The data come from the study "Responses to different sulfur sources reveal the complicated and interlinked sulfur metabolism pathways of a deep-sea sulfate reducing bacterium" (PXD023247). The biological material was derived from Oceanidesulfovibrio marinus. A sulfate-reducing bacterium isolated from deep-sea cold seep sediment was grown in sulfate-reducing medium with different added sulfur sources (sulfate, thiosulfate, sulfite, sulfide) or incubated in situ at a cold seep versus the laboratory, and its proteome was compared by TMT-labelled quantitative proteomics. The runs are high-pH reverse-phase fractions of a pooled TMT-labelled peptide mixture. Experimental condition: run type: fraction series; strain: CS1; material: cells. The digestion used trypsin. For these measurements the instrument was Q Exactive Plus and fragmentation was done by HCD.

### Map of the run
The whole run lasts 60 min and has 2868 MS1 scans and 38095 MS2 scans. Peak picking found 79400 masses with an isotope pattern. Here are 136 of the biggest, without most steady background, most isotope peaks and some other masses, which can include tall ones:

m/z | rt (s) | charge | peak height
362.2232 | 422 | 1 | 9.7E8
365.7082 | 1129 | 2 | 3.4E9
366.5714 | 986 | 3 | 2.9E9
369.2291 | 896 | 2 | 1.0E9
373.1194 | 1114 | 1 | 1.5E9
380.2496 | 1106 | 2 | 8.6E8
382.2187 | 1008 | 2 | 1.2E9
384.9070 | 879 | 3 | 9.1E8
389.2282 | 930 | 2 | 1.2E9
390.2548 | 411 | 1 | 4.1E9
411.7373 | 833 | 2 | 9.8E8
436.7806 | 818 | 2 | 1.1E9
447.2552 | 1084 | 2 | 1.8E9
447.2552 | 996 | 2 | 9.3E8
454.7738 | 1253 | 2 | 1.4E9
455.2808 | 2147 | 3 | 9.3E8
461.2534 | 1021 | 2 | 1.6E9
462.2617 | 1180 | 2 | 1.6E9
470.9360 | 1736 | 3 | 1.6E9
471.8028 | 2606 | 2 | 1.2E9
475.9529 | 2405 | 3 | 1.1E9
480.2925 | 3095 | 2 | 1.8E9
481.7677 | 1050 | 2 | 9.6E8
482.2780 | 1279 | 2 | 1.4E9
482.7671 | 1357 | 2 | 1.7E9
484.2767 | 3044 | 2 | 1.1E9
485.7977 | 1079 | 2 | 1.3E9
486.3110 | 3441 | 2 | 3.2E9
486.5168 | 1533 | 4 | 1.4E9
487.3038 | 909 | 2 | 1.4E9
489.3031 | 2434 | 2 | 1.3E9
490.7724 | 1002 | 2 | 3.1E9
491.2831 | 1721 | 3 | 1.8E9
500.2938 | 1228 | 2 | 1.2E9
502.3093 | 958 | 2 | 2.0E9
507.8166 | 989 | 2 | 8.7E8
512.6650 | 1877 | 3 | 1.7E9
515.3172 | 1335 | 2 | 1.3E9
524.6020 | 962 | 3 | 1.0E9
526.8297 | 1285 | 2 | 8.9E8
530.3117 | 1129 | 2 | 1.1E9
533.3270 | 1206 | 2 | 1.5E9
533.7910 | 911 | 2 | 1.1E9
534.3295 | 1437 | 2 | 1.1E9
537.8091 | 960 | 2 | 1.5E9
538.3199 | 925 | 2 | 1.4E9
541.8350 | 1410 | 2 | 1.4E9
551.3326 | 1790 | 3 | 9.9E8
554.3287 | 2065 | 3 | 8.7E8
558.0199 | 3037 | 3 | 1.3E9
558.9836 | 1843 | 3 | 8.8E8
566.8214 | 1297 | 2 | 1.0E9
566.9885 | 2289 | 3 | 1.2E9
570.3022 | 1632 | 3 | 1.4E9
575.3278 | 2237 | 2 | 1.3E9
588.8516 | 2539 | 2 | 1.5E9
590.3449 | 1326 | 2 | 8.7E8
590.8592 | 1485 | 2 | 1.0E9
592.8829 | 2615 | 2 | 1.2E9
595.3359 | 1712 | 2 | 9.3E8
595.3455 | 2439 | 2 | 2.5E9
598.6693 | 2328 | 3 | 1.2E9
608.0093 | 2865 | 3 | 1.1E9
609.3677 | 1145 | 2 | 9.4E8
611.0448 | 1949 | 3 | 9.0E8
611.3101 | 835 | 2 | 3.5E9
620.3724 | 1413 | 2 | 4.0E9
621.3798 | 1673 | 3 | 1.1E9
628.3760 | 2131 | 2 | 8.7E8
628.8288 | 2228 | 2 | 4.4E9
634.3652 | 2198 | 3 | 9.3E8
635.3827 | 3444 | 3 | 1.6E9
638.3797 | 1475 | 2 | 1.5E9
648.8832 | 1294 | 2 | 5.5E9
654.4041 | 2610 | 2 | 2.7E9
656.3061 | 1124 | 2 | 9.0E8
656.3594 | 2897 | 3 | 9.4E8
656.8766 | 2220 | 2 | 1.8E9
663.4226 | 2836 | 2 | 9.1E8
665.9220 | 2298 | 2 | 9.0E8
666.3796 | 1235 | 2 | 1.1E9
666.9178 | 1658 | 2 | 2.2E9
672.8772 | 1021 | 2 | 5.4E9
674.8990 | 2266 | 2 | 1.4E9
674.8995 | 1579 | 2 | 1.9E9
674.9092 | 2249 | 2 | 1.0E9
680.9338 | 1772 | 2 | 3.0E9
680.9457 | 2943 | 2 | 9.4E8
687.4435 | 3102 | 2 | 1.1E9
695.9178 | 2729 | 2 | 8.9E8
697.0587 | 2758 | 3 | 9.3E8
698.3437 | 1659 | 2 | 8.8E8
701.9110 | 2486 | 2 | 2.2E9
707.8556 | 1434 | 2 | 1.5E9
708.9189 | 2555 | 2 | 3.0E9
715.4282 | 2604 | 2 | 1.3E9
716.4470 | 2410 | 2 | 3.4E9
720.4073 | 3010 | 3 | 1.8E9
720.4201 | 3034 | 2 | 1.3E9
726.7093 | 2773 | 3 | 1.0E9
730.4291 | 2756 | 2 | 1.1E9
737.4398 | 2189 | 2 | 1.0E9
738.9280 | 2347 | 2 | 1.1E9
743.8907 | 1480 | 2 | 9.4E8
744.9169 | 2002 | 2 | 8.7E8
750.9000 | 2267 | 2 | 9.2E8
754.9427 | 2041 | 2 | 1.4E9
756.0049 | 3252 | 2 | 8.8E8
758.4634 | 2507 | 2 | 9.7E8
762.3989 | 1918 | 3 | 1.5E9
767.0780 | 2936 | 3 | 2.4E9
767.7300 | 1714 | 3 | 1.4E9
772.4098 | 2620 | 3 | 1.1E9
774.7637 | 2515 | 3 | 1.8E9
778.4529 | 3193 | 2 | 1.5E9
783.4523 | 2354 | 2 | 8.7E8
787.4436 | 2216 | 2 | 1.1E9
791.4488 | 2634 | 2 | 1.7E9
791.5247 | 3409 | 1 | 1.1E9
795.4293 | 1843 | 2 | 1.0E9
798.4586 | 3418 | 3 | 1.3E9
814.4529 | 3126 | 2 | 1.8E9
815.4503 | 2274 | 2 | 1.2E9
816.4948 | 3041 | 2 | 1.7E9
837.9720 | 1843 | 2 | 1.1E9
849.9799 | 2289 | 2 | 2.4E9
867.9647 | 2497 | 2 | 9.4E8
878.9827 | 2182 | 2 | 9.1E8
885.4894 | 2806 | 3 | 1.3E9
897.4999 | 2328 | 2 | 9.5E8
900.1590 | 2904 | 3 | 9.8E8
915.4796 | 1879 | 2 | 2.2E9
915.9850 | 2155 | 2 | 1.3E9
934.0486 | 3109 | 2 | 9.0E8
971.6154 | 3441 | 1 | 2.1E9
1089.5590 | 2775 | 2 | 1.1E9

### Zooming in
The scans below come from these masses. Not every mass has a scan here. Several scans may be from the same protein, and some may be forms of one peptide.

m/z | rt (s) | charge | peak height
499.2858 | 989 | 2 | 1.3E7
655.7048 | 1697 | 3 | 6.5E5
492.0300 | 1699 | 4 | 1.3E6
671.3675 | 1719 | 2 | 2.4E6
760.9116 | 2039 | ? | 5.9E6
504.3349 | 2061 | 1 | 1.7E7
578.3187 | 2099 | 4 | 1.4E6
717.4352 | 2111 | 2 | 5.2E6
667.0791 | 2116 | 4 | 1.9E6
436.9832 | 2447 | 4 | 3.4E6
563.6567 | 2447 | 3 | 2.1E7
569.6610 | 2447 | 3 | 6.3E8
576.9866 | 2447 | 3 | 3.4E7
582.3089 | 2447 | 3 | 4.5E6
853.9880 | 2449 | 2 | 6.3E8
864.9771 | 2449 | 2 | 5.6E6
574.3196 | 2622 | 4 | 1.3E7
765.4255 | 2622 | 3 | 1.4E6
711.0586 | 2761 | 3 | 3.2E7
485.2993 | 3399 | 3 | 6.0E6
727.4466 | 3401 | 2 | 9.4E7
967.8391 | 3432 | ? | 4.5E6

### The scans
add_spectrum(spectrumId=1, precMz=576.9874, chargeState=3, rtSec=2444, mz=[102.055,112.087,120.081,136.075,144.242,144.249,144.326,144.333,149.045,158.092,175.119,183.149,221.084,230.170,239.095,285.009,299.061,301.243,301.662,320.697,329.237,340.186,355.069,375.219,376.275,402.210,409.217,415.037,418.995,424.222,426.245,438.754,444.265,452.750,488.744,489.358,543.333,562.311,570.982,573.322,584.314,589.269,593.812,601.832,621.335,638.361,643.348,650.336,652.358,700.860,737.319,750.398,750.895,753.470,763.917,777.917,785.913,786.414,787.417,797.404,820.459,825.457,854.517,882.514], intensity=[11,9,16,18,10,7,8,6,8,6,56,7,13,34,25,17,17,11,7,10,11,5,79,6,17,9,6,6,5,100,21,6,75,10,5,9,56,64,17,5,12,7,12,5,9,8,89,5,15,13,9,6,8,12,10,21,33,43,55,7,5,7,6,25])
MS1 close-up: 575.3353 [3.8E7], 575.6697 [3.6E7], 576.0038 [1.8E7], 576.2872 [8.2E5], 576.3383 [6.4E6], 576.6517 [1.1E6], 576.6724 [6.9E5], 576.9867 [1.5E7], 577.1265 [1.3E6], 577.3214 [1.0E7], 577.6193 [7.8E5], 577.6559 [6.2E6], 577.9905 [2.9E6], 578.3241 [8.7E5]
Annotated peaks: 175.119 is y1 | 426.245 is y4 | 584.314 is y6 | 825.457 is y8 | 488.744 is y9++ | 593.812 is y11++ | 643.348 is y12++ | 700.860 is y13++ | 329.237 is b1 | 444.265 is b2 | 543.333 is b3 | 753.470 is b5 | 158.092 is y1-NH3 | 409.217 is y4-NH3 | 301.243 is a1 | 570.982 is precursor-H2O+++ | 112.087 is imm. R-NH3 | 230.170 is tag ion
Sequence: [+229.1629]-VDVPIELQGTPPGR and a sodium ion in place of a proton (+21.982 Da), position not fixed by the fragments - probable, 90%
Source protein: Large ribosomal subunit protein bL25 (rplY, A0A6P1ZMI1)

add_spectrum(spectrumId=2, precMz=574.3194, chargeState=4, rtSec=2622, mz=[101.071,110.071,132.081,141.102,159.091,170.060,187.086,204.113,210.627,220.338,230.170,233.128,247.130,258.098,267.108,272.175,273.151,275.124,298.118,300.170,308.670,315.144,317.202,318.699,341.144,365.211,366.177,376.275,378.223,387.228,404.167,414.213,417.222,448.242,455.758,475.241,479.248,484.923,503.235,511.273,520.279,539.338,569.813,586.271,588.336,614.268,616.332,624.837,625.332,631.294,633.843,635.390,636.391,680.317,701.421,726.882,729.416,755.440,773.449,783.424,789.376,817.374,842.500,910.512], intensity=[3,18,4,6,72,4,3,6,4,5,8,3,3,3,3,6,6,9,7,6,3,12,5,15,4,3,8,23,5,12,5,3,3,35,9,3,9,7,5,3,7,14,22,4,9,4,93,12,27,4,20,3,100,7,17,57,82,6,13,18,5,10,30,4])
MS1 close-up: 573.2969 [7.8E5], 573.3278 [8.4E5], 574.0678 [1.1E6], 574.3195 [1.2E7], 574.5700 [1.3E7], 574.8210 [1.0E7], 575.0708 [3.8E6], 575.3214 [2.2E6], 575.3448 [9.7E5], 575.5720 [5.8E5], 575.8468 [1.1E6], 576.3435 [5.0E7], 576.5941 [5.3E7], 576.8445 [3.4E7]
Annotated peaks: 376.275 is y1 | 539.338 is y2 | 636.391 is y3 | 318.699 is y3++ | 773.449 is y4 | 387.228 is y4++ | 910.512 is y5 | 455.758 is y5++ | 520.279 is y6++ | 569.813 is y7++ | 633.843 is y8++ | 726.882 is y9++ | 484.923 is y9+++ | 783.424 is y10++ | 317.202 is b1 | 448.242 is b2 | 616.332 is b4 | 729.416 is b5 | 842.500 is b6 | 755.440 is y4-H2O | 511.273 is y6-H2O++ | 624.837 is y8-H2O++ | 625.332 is y8-NH3++ | 588.336 is a4 | 701.421 is a5 | 247.130 is HH-CO internal | 267.108 is EH internal | 272.175 is IW-CO internal | 275.124 is HH internal | 300.170 is IW internal | 315.144 is WQ internal | 366.177 is VEH internal | 404.167 is EHH internal | 414.213 is WQV internal | 503.235 is VEHH internal | 101.071 is imm. Q | 110.071 is imm. H | 159.091 is imm. W | 230.170 is tag ion
Sequence: [+229.1629]-SMPAIIWQVEHHPYK[+229.1629] - secure, 99%
Source protein: Large ribosomal subunit protein bL25 (rplY, A0A6P1ZMI1)

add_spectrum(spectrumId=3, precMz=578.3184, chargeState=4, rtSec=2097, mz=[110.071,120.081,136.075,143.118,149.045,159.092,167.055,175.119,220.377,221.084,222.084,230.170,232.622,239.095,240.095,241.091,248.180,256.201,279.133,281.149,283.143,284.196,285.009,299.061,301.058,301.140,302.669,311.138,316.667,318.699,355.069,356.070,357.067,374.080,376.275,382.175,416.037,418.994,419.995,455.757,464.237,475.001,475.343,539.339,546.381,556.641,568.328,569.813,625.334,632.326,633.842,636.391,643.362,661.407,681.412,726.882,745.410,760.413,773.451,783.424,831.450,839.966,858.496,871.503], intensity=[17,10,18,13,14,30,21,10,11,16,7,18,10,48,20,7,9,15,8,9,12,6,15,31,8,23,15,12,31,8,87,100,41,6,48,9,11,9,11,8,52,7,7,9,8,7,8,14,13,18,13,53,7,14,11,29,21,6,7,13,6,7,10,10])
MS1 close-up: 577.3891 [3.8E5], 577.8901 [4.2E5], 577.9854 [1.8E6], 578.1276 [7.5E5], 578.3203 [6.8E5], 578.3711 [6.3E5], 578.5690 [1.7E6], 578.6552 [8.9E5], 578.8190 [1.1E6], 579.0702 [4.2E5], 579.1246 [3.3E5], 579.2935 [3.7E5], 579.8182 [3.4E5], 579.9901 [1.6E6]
Against scan 2, the neutral mass is about 16.00 Da heavier. Shared peaks include scan 2's y3, y3++, y4, y5++, y7++, y8++, y9++ and y10++. Shifted by that mass: scan 2's b2 to 464.237, b4 to 632.326, b5 to 745.410, b6 to 858.496.
Annotated peaks: 376.275 is y1 | 539.339 is y2 | 636.391 is y3 | 318.699 is y3++ | 773.451 is y4 | 455.757 is y5++ | 569.813 is y7++ | 633.842 is y8++ | 726.882 is y9++ | 783.424 is y10++ | 839.966 is y11++ | 464.237 is b2 | 632.326 is b4 | 745.410 is b5 | 858.496 is b6 | 625.334 is y8-NH3++ | 831.450 is y11-NH3++ | 568.328 is b4-CH4SO | 681.412 is b5-CH4SO | 110.071 is imm. H | 136.075 is imm. Y | 159.092 is imm. W | 230.170 is tag ion
Sequence: [+229.1629]-SM[+15.9949]PAIIWQVEHHPYK[+229.1629] - secure, 99%
Source protein: Large ribosomal subunit protein bL25 (rplY, A0A6P1ZMI1)

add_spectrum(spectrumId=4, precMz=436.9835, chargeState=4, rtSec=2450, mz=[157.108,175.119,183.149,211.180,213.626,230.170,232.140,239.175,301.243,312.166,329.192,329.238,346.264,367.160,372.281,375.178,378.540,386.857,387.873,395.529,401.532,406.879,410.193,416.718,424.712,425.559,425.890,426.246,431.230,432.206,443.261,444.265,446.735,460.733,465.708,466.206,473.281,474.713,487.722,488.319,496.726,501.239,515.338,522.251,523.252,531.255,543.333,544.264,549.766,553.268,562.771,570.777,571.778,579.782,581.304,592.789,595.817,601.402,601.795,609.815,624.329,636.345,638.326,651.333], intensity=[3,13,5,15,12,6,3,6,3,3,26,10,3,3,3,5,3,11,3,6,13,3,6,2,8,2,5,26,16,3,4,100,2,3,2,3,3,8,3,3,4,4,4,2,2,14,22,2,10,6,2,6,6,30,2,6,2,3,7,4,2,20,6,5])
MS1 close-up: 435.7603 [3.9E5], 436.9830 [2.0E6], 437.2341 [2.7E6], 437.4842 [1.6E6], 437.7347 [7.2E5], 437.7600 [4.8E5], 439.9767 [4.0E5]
Compared with scan 1, the neutral mass is about 15.96 Da heavier. Shared peaks include that scan's b1, b2, b3, y1 and y4. Shifted by that mass, divided by the ion's charge: that scan's y9++ to 496.726, y11++ to 601.795, y12++ to 651.333.
Annotated peaks: 175.119 is y1 | 232.140 is y2 | 329.192 is y3 | 426.246 is y4 | 213.626 is y4++ | 496.726 is y9++ | 553.268 is y10++ | 601.795 is y11++ | 651.333 is y12++ | 329.238 is b1 | 444.265 is b2 | 543.333 is b3 | 157.108 is y1-H2O | 312.166 is y3-NH3 | 487.722 is y9-H2O++ | 544.264 is y10-H2O++ | 592.789 is y11-H2O++ | 301.243 is a1 | 515.338 is a3 | 230.170 is tag ion
Sequence: [+229.1629]-VDVPIELQGTPPGR + a calcium ion in place of two protons (+37.947 Da) (site open) - probable, 90%
Source protein: Large ribosomal subunit protein bL25 (rplY, A0A6P1ZMI1)

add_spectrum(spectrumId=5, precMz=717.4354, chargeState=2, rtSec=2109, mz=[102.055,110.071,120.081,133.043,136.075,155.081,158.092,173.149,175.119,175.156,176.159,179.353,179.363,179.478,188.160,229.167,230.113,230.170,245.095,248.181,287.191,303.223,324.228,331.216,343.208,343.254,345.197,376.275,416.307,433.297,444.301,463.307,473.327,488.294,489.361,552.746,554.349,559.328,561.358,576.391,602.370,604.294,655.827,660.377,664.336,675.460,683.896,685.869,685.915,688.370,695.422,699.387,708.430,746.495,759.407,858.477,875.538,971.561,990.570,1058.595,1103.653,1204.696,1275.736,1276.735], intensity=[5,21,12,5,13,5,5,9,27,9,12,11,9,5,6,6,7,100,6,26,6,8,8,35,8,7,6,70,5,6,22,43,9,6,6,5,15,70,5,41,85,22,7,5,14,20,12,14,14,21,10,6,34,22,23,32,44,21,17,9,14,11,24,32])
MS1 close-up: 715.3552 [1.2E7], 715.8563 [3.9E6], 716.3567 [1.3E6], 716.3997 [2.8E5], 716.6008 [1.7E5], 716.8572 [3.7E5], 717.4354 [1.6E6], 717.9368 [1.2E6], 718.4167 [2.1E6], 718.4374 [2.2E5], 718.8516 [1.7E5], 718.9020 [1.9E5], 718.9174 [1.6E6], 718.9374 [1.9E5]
Annotated peaks: 376.275 is y1 | 463.307 is y2 | 576.391 is y3 | 675.460 is y4 | 746.495 is y5 | 875.538 is y6 | 990.570 is y7 | 1103.653 is y8 | 331.216 is b1 | 444.301 is b2 | 559.328 is b3 | 688.370 is b4 | 759.407 is b5 | 858.477 is b6 | 971.561 is b7 | 1058.595 is b8 | 303.223 is a1 | 416.307 is a2 | 660.377 is a4 | 708.430 is precursor-H2O++ | 102.055 is imm. E | 230.170 is tag ion
Sequence: [+229.1629]-TIDEAVLSK[+229.1629] - secure, 99%
Source protein: Large ribosomal subunit protein bL25 (rplY, A0A6P1ZMI1)

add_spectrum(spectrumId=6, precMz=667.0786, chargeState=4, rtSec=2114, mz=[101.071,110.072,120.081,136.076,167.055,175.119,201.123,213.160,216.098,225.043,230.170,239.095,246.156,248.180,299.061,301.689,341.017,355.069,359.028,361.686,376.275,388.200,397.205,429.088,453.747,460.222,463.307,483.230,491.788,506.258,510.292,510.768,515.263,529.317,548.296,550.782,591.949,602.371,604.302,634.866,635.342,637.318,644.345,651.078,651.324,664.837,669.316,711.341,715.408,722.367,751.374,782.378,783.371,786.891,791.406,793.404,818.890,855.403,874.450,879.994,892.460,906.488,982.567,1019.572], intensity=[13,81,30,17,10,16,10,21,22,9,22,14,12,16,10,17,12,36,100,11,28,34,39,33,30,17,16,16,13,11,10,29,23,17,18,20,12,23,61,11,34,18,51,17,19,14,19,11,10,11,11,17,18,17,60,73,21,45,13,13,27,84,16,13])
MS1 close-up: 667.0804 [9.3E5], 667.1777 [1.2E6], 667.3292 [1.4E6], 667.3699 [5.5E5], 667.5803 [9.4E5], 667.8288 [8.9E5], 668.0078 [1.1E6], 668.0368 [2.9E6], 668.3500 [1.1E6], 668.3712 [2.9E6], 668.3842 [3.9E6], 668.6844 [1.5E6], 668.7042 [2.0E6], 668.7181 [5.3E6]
Annotated peaks: 175.119 is y1 | 855.403 is y7 | 669.316 is y11++ | 783.371 is y13++ | 818.890 is y14++ | 591.949 is y15+++ | 529.317 is b3 | 644.345 is b4 | 791.406 is b5 | 892.460 is b6 | 515.263 is b7++ | 550.782 is b8++ | 664.837 is b10++ | 604.302 is b14+++ | 637.318 is y11-CH4SO++ | 751.374 is y13-CH4SO++ | 786.891 is y14-CH4SO++ | 874.450 is b6-H2O | 506.258 is b7-H2O++ | 651.078 is precursor-CH4SO++++ | 483.230 is DNRP internal | 110.072 is imm. H | 120.081 is imm. F | 136.076 is imm. Y | 230.170 is tag ion | 651.324 is precursor-CH4SO++++ M+1
Sequence: [+229.1629]-AIDDFTHAIDNRPDPVSYM[+15.9949]SR - probable, 90%
Source protein: Tetratricopeptide repeat protein (E8L03_02390, A0ABX6NB77)

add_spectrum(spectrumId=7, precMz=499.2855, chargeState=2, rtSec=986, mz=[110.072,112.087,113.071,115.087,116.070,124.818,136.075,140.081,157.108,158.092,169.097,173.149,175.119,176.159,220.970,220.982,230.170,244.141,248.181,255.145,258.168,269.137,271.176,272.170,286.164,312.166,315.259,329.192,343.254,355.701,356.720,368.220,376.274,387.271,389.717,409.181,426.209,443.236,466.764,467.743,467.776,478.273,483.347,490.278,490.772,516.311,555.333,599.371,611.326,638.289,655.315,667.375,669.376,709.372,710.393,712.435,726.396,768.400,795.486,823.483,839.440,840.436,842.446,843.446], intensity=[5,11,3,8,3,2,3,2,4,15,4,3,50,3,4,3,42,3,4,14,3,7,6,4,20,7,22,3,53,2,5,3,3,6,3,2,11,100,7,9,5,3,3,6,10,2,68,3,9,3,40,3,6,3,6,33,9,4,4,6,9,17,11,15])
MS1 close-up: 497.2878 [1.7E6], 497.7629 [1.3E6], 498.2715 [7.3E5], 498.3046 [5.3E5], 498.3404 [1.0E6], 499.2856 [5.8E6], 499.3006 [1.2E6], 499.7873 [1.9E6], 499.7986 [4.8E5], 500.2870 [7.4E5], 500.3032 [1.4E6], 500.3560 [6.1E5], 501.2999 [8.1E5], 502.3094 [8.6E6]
Annotated peaks: 175.119 is y1 | 272.170 is y2 | 329.192 is y3 | 443.236 is y4 | 655.315 is y6 | 343.254 is b1 | 555.333 is b3 | 669.376 is b4 | 726.396 is b5 | 157.108 is y1-H2O | 158.092 is y1-NH3 | 255.145 is y2-NH3 | 312.166 is y3-NH3 | 426.209 is y4-NH3 | 638.289 is y6-NH3 | 709.372 is b5-NH3 | 315.259 is a1 | 490.278 is precursor-H2O++ | 490.772 is precursor-NH3++ | 112.087 is imm. R-NH3 | 230.170 is tag ion
Sequence: [+229.1629]-LPDNGPR - secure, 99%
Source protein: Uncharacterized protein (E8L03_19770, A0ABX6NK11)

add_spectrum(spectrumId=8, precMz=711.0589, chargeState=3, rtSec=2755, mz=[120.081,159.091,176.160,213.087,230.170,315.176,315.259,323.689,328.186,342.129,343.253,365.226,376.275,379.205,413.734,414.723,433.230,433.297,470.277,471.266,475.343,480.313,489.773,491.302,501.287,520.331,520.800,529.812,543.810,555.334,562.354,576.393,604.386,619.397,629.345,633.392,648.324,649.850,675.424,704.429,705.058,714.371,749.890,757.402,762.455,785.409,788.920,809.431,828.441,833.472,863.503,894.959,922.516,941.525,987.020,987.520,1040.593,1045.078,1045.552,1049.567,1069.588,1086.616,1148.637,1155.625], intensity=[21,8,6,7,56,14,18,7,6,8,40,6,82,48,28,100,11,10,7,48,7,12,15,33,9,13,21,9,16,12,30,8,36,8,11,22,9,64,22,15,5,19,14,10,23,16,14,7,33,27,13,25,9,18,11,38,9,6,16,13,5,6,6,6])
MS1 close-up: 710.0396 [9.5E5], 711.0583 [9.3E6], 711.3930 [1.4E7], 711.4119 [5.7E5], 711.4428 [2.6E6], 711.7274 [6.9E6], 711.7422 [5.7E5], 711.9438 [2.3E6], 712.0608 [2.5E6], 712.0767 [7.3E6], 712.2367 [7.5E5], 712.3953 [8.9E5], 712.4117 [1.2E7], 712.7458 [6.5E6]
Annotated peaks: 376.275 is y1 | 562.354 is y2 | 633.392 is y3 | 704.429 is y4 | 833.472 is y5 | 1045.552 is y7 | 788.920 is y11++ | 894.959 is y13++ | 343.253 is b1 | 555.334 is b3 | 413.734 is b5++ | 470.277 is b6++ | 1086.616 is b7 | 543.810 is b7++ | 649.850 is b9++ | 714.371 is b10++ | 749.890 is b11++ | 785.409 is b12++ | 809.431 is b5-NH3 | 922.516 is b6-NH3 | 1069.588 is b7-NH3 | 315.259 is a1 | 705.058 is precursor-H2O+++ | 213.087 is PD internal | 342.129 is PDE internal | 120.081 is imm. F | 159.091 is imm. W | 230.170 is tag ion
Sequence: [+229.1629]-LPDRDLFPDEAAWK[+229.1629] - secure, 99%
Source protein: Universal stress protein (E8L03_20080, A0ABX6NN17)

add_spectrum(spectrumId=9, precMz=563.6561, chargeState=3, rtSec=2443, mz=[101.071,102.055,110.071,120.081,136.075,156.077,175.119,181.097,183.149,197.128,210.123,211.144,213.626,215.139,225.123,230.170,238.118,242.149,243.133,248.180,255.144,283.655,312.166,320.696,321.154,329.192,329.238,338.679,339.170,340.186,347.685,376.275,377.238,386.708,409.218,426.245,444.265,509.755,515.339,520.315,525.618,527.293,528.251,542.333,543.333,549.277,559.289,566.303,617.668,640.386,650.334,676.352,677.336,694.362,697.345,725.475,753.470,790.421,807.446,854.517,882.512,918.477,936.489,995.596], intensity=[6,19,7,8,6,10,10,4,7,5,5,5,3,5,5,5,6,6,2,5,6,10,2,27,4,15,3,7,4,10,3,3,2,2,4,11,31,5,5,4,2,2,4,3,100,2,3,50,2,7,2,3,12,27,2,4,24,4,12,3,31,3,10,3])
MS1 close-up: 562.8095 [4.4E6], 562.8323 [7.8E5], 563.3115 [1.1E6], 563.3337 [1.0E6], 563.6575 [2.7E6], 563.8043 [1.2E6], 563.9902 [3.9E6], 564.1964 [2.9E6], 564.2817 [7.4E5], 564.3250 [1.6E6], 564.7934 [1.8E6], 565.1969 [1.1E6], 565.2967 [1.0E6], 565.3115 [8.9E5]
Compared with scan 1, the neutral mass is about 39.99 Da lighter. Shared peaks include scan 1's b1, b2, b3, b5, y1 and y4.
Annotated peaks: 175.119 is y1 | 329.192 is y3 | 426.245 is y4 | 213.626 is y4++ | 255.144 is y5++ | 566.303 is y6 | 283.655 is y6++ | 694.362 is y7 | 347.685 is y7++ | 807.446 is y8 | 936.489 is y9 | 329.238 is b1 | 444.265 is b2 | 543.333 is b3 | 640.386 is b4 | 753.470 is b5 | 882.512 is b6 | 995.596 is b7 | 312.166 is y3-NH3 | 409.218 is y4-NH3 | 549.277 is y6-NH3 | 676.352 is y7-H2O | 677.336 is y7-NH3 | 338.679 is y7-H2O++ | 339.170 is y7-NH3++ | 790.421 is y8-NH3 | 918.477 is y9-H2O | 515.339 is a3 | 725.475 is a5 | 854.517 is a6 | 181.097 is T[-18.0106]P internal | 183.149 is PI-CO internal | 197.128 is VP internal | 211.144 is PI internal | 215.139 is IE-CO internal | 225.123 is IE-H2O internal | 238.118 is GT[-18.0106]P internal | 242.149 is LQ internal | 243.133 is IE internal | 340.186 is PIE internal | 101.071 is imm. Q | 102.055 is imm. E | 230.170 is tag ion
Sequence: [+229.1629]-VDVPIELQGT[-18.0106]PPGR - favoured, 75%
Source protein: Large ribosomal subunit protein bL25 (rplY, A0A6P1ZMI1), if the peptide is right

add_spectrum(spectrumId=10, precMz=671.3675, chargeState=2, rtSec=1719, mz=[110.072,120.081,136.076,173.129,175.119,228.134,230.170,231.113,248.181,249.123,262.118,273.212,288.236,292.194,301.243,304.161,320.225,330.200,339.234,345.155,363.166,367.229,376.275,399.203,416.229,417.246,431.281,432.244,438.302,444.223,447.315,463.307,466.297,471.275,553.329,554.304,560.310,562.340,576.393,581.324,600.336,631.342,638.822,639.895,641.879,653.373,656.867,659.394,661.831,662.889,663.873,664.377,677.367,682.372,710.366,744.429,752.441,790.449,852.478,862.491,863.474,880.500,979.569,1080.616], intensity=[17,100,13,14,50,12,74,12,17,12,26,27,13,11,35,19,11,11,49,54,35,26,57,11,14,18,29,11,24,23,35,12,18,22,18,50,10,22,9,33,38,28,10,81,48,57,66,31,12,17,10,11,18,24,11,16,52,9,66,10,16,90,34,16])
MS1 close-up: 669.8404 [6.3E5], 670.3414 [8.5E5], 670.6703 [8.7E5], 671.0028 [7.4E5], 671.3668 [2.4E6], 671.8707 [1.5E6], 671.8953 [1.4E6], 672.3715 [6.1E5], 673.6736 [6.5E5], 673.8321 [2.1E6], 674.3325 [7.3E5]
Annotated peaks: 175.119 is y1 | 304.161 is y2 | 417.246 is y3 | 554.304 is y4 | 653.373 is y5 | 752.441 is y6 | 880.500 is y7 | 979.569 is y8 | 1080.616 is y9 | 262.118 is b3 | 363.166 is b4 | 862.491 is y7-H2O | 863.474 is y7-NH3 | 432.244 is y7-NH3++ | 345.155 is b4-H2O | 444.223 is b5-H2O | 110.072 is imm. H | 120.081 is imm. F
Sequence: GGFTVQVVHIER - secure, 99%
Source protein: Universal stress protein (E8L03_20080, A0ABX6NN17)

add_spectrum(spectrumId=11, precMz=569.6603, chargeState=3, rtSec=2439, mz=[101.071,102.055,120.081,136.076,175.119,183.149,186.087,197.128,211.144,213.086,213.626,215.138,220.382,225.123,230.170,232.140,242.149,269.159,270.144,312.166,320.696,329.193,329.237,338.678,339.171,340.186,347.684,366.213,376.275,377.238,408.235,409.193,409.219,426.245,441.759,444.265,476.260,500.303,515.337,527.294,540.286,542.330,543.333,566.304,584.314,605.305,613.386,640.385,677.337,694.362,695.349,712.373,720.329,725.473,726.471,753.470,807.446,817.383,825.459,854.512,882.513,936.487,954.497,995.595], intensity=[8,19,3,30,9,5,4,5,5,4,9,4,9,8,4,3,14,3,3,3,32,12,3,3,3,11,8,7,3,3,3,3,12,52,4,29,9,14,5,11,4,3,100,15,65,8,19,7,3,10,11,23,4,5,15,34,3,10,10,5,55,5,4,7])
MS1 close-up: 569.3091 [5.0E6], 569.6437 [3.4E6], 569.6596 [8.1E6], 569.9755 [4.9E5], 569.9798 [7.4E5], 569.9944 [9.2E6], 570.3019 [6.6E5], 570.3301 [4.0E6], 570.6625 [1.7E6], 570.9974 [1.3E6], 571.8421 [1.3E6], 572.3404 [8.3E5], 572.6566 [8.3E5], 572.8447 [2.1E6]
Compared with scan 1, this peptide measures about 21.98 Da lighter. Recurring here: that scan's b1, b2, b3, b5, y1, y4, y6 and y8.
Annotated peaks: 175.119 is y1 | 232.140 is y2 | 329.193 is y3 | 426.245 is y4 | 213.626 is y4++ | 527.294 is y5 | 584.314 is y6 | 712.373 is y7 | 825.459 is y8 | 954.497 is y9 | 329.237 is b1 | 444.265 is b2 | 543.333 is b3 | 640.385 is b4 | 753.470 is b5 | 882.513 is b6 | 995.595 is b7 | 312.166 is y3-NH3 | 408.235 is y4-H2O | 409.219 is y4-NH3 | 566.304 is y6-H2O | 694.362 is y7-H2O | 695.349 is y7-NH3 | 347.684 is y7-H2O++ | 807.446 is y8-H2O | 936.487 is y9-H2O | 515.337 is a3 | 725.473 is a5 | 854.512 is a6 | 183.149 is PI-CO internal | 186.087 is QG internal | 197.128 is VP internal | 211.144 is PI internal | 242.149 is LQ internal | 340.186 is PIE internal | 101.071 is imm. Q | 102.055 is imm. E | 230.170 is tag ion
Sequence: [+229.1629]-VDVPIELQGTPPGR - secure, 99%
Source protein: Large ribosomal subunit protein bL25 (rplY, A0A6P1ZMI1)

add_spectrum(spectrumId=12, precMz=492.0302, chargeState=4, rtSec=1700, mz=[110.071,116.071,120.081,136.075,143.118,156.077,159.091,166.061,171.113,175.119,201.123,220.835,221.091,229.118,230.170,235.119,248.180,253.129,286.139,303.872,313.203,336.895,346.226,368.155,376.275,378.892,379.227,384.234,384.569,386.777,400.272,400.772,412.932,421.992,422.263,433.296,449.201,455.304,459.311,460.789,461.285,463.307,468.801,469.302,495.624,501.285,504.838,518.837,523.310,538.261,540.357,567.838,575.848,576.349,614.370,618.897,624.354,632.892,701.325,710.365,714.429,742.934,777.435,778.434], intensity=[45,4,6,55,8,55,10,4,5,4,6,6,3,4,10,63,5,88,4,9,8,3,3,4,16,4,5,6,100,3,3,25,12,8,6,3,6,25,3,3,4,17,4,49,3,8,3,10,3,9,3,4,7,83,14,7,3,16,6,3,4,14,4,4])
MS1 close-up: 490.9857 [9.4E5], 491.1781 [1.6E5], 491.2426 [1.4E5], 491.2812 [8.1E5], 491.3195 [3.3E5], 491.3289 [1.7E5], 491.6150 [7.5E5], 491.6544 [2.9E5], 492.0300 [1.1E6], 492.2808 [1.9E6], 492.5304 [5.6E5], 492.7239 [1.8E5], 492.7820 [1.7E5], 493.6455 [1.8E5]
Annotated peaks: 156.077 is y1 | 253.129 is y2 | 368.155 is y3 | 538.261 is y5 | 701.325 is y6 | 400.772 is b3++ | 469.302 is b4++ | 313.203 is b4+++ | 518.837 is b5++ | 346.226 is b5+++ | 576.349 is b6++ | 384.569 is b6+++ | 632.892 is b7++ | 422.263 is b7+++ | 714.429 is b8++ | 742.934 is b9++ | 495.624 is b9+++ | 235.119 is y2-H2O | 460.789 is b4-NH3++ | 567.838 is b6-NH3++ | 143.118 is GI-CO internal | 171.113 is GI internal | 201.123 is DI-CO internal | 221.091 is YG internal | 229.118 is DI internal | 286.139 is GID internal | 449.201 is DIYG internal | 110.071 is imm. H | 136.075 is imm. Y | 230.170 is tag ion
Sequence: [+229.1629]-K[+229.1629]VNHVDIYGIDPH - secure, 99%
Source protein: Large ribosomal subunit protein bL25 (rplY, A0A6P1ZMI1)

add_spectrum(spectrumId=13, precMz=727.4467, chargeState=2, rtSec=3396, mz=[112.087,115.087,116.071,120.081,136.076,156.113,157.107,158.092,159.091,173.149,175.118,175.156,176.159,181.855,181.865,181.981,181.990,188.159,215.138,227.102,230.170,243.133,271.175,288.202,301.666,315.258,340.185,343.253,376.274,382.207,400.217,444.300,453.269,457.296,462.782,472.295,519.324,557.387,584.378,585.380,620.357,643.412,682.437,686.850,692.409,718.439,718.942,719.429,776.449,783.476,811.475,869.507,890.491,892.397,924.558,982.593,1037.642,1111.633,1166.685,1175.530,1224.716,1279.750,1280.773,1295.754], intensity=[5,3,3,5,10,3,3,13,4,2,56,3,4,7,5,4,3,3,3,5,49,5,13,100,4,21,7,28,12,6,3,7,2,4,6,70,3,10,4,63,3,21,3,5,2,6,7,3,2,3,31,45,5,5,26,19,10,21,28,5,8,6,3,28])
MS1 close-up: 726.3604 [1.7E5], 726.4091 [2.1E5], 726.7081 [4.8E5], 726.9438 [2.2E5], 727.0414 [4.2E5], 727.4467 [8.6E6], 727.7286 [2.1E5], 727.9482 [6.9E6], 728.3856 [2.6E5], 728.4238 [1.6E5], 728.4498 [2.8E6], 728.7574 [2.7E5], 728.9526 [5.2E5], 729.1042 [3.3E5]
Annotated peaks: 175.118 is y1 | 288.202 is y2 | 643.412 is y5 | 869.507 is y7 | 982.593 is y8 | 1111.633 is y9 | 343.253 is b1 | 472.295 is b2 | 585.380 is b3 | 682.437 is b4 | 811.475 is b5 | 924.558 is b6 | 1037.642 is b7 | 1166.685 is b8 | 157.107 is y1-H2O | 158.092 is y1-NH3 | 271.175 is y2-NH3 | 400.217 is y3-NH3 | 315.258 is a1 | 444.300 is a2 | 557.387 is a3 | 783.476 is a5 | 718.439 is precursor-H2O++ | 215.138 is EI-CO internal | 227.102 is PE internal | 243.133 is EI internal | 340.185 is EIP internal | 453.269 is IPEL internal | 112.087 is imm. R-NH3 | 230.170 is tag ion | 718.942 is precursor-H2O++ M+1
Sequence: [+229.1629]-LEIPELIELR - secure, 99%
Source protein: TlpA family protein disulfide reductase (DQK91_07265, A0A6P1ZIT4)

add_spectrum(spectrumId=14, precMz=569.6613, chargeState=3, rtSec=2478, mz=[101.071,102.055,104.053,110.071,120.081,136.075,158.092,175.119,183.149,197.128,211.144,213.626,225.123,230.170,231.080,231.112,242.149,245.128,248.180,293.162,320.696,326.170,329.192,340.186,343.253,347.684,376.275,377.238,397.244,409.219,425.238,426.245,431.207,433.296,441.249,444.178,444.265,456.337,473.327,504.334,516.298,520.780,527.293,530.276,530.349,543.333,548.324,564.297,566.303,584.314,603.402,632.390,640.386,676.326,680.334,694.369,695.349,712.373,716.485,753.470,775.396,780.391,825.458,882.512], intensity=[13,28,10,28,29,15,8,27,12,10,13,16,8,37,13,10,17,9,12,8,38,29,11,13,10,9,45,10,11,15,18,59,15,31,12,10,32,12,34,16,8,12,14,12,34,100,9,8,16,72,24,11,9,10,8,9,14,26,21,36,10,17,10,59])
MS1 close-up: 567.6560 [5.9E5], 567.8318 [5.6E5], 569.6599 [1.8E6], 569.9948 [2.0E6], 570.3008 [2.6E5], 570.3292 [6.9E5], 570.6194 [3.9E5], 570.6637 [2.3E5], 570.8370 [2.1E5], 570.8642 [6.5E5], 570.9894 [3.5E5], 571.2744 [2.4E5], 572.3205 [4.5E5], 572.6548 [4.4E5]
The same precursor as scan 11. Shared peaks include scan 11's y1, y3, y4, y4++, y5, y6, y7 and y8.
Annotated peaks: 175.119 is y1 | 329.192 is y3 | 426.245 is y4 | 213.626 is y4++ | 527.293 is y5 | 584.314 is y6 | 712.373 is y7 | 825.458 is y8 | 444.265 is b2 | 543.333 is b3 | 640.386 is b4 | 753.470 is b5 | 882.512 is b6 | 158.092 is y1-NH3 | 409.219 is y4-NH3 | 566.303 is y6-H2O | 695.349 is y7-NH3 | 347.684 is y7-H2O++ | 183.149 is PI-CO internal | 197.128 is VP internal | 211.144 is PI internal | 242.149 is LQ internal | 340.186 is PIE internal | 425.238 is DVPI internal | 101.071 is imm. Q | 102.055 is imm. E | 230.170 is tag ion
Sequence: [+229.1629]-VDVPIELQGTPPGR - secure, 99%
Source protein: Large ribosomal subunit protein bL25 (rplY, A0A6P1ZMI1)
Further peaks fit a co-eluting peptide: [+229.1629]-SAQC[+57.0215]VVVEDAISGVQAGK[+229.1629]/4 at m/z 569.81, with 376.275 is y1 | 433.296 is y2 | 504.334 is y3 | 516.298 is b3 | 632.390 is y4 | 676.326 is b4 | 775.396 is b5

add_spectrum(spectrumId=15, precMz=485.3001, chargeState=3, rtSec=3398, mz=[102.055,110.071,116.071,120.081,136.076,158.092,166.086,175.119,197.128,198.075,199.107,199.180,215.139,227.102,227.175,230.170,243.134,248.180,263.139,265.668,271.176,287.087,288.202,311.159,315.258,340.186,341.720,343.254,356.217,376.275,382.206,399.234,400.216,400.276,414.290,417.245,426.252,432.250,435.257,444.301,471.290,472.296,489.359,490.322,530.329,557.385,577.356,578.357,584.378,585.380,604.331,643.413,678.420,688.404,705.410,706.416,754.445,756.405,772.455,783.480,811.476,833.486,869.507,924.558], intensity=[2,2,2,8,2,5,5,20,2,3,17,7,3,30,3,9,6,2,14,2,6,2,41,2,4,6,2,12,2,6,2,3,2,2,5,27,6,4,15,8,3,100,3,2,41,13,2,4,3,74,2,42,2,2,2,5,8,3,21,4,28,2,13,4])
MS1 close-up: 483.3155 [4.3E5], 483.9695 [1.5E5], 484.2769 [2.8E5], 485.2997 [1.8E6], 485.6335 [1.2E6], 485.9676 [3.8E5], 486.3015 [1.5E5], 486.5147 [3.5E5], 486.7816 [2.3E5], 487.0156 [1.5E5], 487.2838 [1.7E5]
Same neutral mass as scan 13, at another charge and at about the same time. The peaks in common include scan 13's b2, b3, b5, b6, y1, y2, y5 and y7.
Annotated peaks: 175.119 is y1 | 288.202 is y2 | 417.245 is y3 | 530.329 is y4 | 265.668 is y4++ | 643.413 is y5 | 772.455 is y6 | 869.507 is y7 | 435.257 is y7++ | 343.254 is b1 | 472.296 is b2 | 585.380 is b3 | 811.476 is b5 | 924.558 is b6 | 158.092 is y1-NH3 | 271.176 is y2-NH3 | 399.234 is y3-H2O | 400.216 is y3-NH3 | 754.445 is y6-H2O | 426.252 is y7-H2O++ | 315.258 is a1 | 444.301 is a2 | 557.385 is a3 | 783.480 is a5 | 199.107 is PE-CO internal | 199.180 is LI-CO internal | 215.139 is EI-CO internal | 227.102 is PE internal | 227.175 is LI internal | 243.134 is EI internal | 340.186 is EIP internal | 356.217 is ELI internal | 102.055 is imm. E | 230.170 is tag ion
Sequence: [+229.1629]-LEIPELIELR - secure, 99%
Source protein: TlpA family protein disulfide reductase (DQK91_07265, A0A6P1ZIT4)

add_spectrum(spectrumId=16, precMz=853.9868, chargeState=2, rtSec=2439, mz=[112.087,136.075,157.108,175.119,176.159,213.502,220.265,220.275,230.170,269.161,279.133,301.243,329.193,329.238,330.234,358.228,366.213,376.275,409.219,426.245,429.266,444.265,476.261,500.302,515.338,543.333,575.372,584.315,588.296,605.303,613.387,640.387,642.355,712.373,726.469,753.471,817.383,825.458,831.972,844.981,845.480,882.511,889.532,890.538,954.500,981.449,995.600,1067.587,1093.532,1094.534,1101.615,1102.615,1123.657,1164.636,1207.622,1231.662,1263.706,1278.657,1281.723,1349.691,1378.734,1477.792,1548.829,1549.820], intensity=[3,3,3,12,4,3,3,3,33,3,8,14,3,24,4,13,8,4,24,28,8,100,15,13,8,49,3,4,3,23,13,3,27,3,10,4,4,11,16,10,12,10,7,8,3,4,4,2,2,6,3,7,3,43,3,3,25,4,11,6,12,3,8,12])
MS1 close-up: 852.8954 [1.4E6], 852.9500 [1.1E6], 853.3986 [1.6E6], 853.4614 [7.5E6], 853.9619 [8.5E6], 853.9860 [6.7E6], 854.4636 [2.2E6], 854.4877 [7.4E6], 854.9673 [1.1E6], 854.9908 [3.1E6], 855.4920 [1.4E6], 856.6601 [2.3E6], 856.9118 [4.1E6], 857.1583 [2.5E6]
Same neutral mass as scan 11, at another charge and at about the same time. Recurring here: scan 11's b7, y1, y3, y4, y6, y7, y8 and y9.
Annotated peaks: 175.119 is y1 | 329.193 is y3 | 426.245 is y4 | 584.315 is y6 | 712.373 is y7 | 825.458 is y8 | 954.500 is y9 | 1067.587 is y10 | 1164.636 is y11 | 1263.706 is y12 | 1378.734 is y13 | 329.238 is b1 | 444.265 is b2 | 543.333 is b3 | 640.387 is b4 | 753.471 is b5 | 882.511 is b6 | 995.600 is b7 | 1123.657 is b8 | 1281.723 is b10 | 157.108 is y1-H2O | 409.219 is y4-NH3 | 301.243 is a1 | 515.338 is a3 | 844.981 is precursor-H2O++ | 845.480 is precursor-NH3++ | 112.087 is imm. R-NH3 | 230.170 is tag ion
Sequence: [+229.1629]-VDVPIELQGTPPGR - secure, 99%
Source protein: Large ribosomal subunit protein bL25 (rplY, A0A6P1ZMI1)
Further peaks fit a co-eluting peptide: [+229.1629]-QAAILYPDEPFGR/2 at m/z 853.46, with 429.266 is b2 | 476.261 is y4 | 500.302 is b3 | 605.303 is y5 | 613.387 is b4 | 726.469 is b5 | 817.383 is y7 | 889.532 is b6 | 1093.532 is y9 | 1101.615 is b8

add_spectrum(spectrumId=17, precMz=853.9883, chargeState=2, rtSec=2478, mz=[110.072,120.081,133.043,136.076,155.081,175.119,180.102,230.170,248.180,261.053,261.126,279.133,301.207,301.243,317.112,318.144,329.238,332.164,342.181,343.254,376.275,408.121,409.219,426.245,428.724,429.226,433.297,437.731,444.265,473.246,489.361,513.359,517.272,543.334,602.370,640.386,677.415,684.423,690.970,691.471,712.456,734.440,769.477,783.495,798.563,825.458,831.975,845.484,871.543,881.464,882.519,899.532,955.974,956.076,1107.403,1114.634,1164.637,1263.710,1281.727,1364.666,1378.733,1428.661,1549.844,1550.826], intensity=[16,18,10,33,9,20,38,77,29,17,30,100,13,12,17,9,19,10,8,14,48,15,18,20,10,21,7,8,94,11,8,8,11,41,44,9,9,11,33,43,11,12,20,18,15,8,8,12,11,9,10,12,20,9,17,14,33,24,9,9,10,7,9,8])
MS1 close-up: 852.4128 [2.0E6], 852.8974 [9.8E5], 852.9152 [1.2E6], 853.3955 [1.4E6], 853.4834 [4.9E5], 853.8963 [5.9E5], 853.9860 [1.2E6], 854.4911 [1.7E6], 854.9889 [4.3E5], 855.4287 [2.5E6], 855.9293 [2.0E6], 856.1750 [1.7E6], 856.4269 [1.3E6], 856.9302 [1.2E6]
Same neutral mass as scan 14, at another charge and at about the same time. The peaks in common include scan 14's b2, b3, b4, b6, y1, y4 and y8.
Annotated peaks: 175.119 is y1 | 426.245 is y4 | 825.458 is y8 | 1164.637 is y11 | 1263.710 is y12 | 1378.733 is y13 | 329.238 is b1 | 444.265 is b2 | 543.334 is b3 | 640.386 is b4 | 882.519 is b6 | 1281.727 is b10 | 409.219 is y4-NH3 | 301.243 is a1 | 230.170 is tag ion
Sequence: [+229.1629]-VDVPIELQGTPPGR - secure, 99%
Source protein: Large ribosomal subunit protein bL25 (rplY, A0A6P1ZMI1)

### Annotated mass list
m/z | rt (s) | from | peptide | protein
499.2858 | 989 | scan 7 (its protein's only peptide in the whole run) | [+229.1629]-LPDNGPR | Uncharacterized protein (A0ABX6NK11) (rests on one peptide)
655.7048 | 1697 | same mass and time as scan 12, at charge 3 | [+229.1629]-K[+229.1629]VNHVDIYGIDPH | rplY
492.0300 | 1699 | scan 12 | [+229.1629]-K[+229.1629]VNHVDIYGIDPH | rplY
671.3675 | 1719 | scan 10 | GGFTVQVVHIER | Universal stress protein (A0ABX6NN17)
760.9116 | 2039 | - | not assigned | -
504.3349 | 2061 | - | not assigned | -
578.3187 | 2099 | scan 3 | [+229.1629]-SM[+15.9949]PAIIWQVEHHPYK[+229.1629] | rplY
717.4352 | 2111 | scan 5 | [+229.1629]-TIDEAVLSK[+229.1629] | rplY
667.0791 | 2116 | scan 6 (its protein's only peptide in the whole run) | [+229.1629]-AIDDFTHAIDNRPDPVSYM[+15.9949]SR | Tetratricopeptide repeat protein (A0ABX6NB77) (rests on one peptide)
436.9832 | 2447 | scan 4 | [+229.1629]-VDVPIELQGTPPGR plus a calcium ion in place of two protons (+37.947 Da), site not determined | rplY
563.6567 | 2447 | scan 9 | [+229.1629]-VDVPIELQGT[-18.0106]PPGR (uncertain) | rplY, if the peptide is right
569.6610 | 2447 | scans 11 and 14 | [+229.1629]-VDVPIELQGTPPGR | rplY
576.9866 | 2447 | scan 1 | [+229.1629]-VDVPIELQGTPPGR, carrying a sodium ion in place of a proton (+21.982 Da) at an undetermined site | rplY
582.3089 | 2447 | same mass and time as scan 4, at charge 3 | [+229.1629]-VDVPIELQGTPPGR and a calcium ion in place of two protons (+37.947 Da), position not fixed by the fragments | rplY
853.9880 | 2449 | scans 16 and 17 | [+229.1629]-VDVPIELQGTPPGR | rplY
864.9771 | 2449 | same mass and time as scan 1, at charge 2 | [+229.1629]-VDVPIELQGTPPGR, carrying a sodium ion in place of a proton (+21.982 Da) at an undetermined site | rplY
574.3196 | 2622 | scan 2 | [+229.1629]-SMPAIIWQVEHHPYK[+229.1629] | rplY
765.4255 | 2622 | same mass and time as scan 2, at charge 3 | [+229.1629]-SMPAIIWQVEHHPYK[+229.1629] | rplY
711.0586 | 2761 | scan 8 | [+229.1629]-LPDRDLFPDEAAWK[+229.1629] | Universal stress protein (A0ABX6NN17)
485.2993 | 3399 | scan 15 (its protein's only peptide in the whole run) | [+229.1629]-LEIPELIELR | TlpA family protein disulfide reductase (A0A6P1ZIT4) (rests on one peptide)
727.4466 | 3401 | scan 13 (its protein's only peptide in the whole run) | [+229.1629]-LEIPELIELR | TlpA family protein disulfide reductase (A0A6P1ZIT4) (rests on one peptide)
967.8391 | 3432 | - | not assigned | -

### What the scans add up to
- Scans 1, 2, 3, 4, 5, 11, 12, 14, 16 and 17: 4 peptides of Large ribosomal subunit protein bL25 (rplY, A0A6P1ZMI1). These scans cover residues 45-53, 76-90, 92-104 and 109-122 of its 218 residues. Scan 9 may belong here too.
- Scans 8 and 10: 2 peptides of Universal stress protein (E8L03_20080, A0ABX6NN17). These scans cover residues 31-56 of its 164 residues.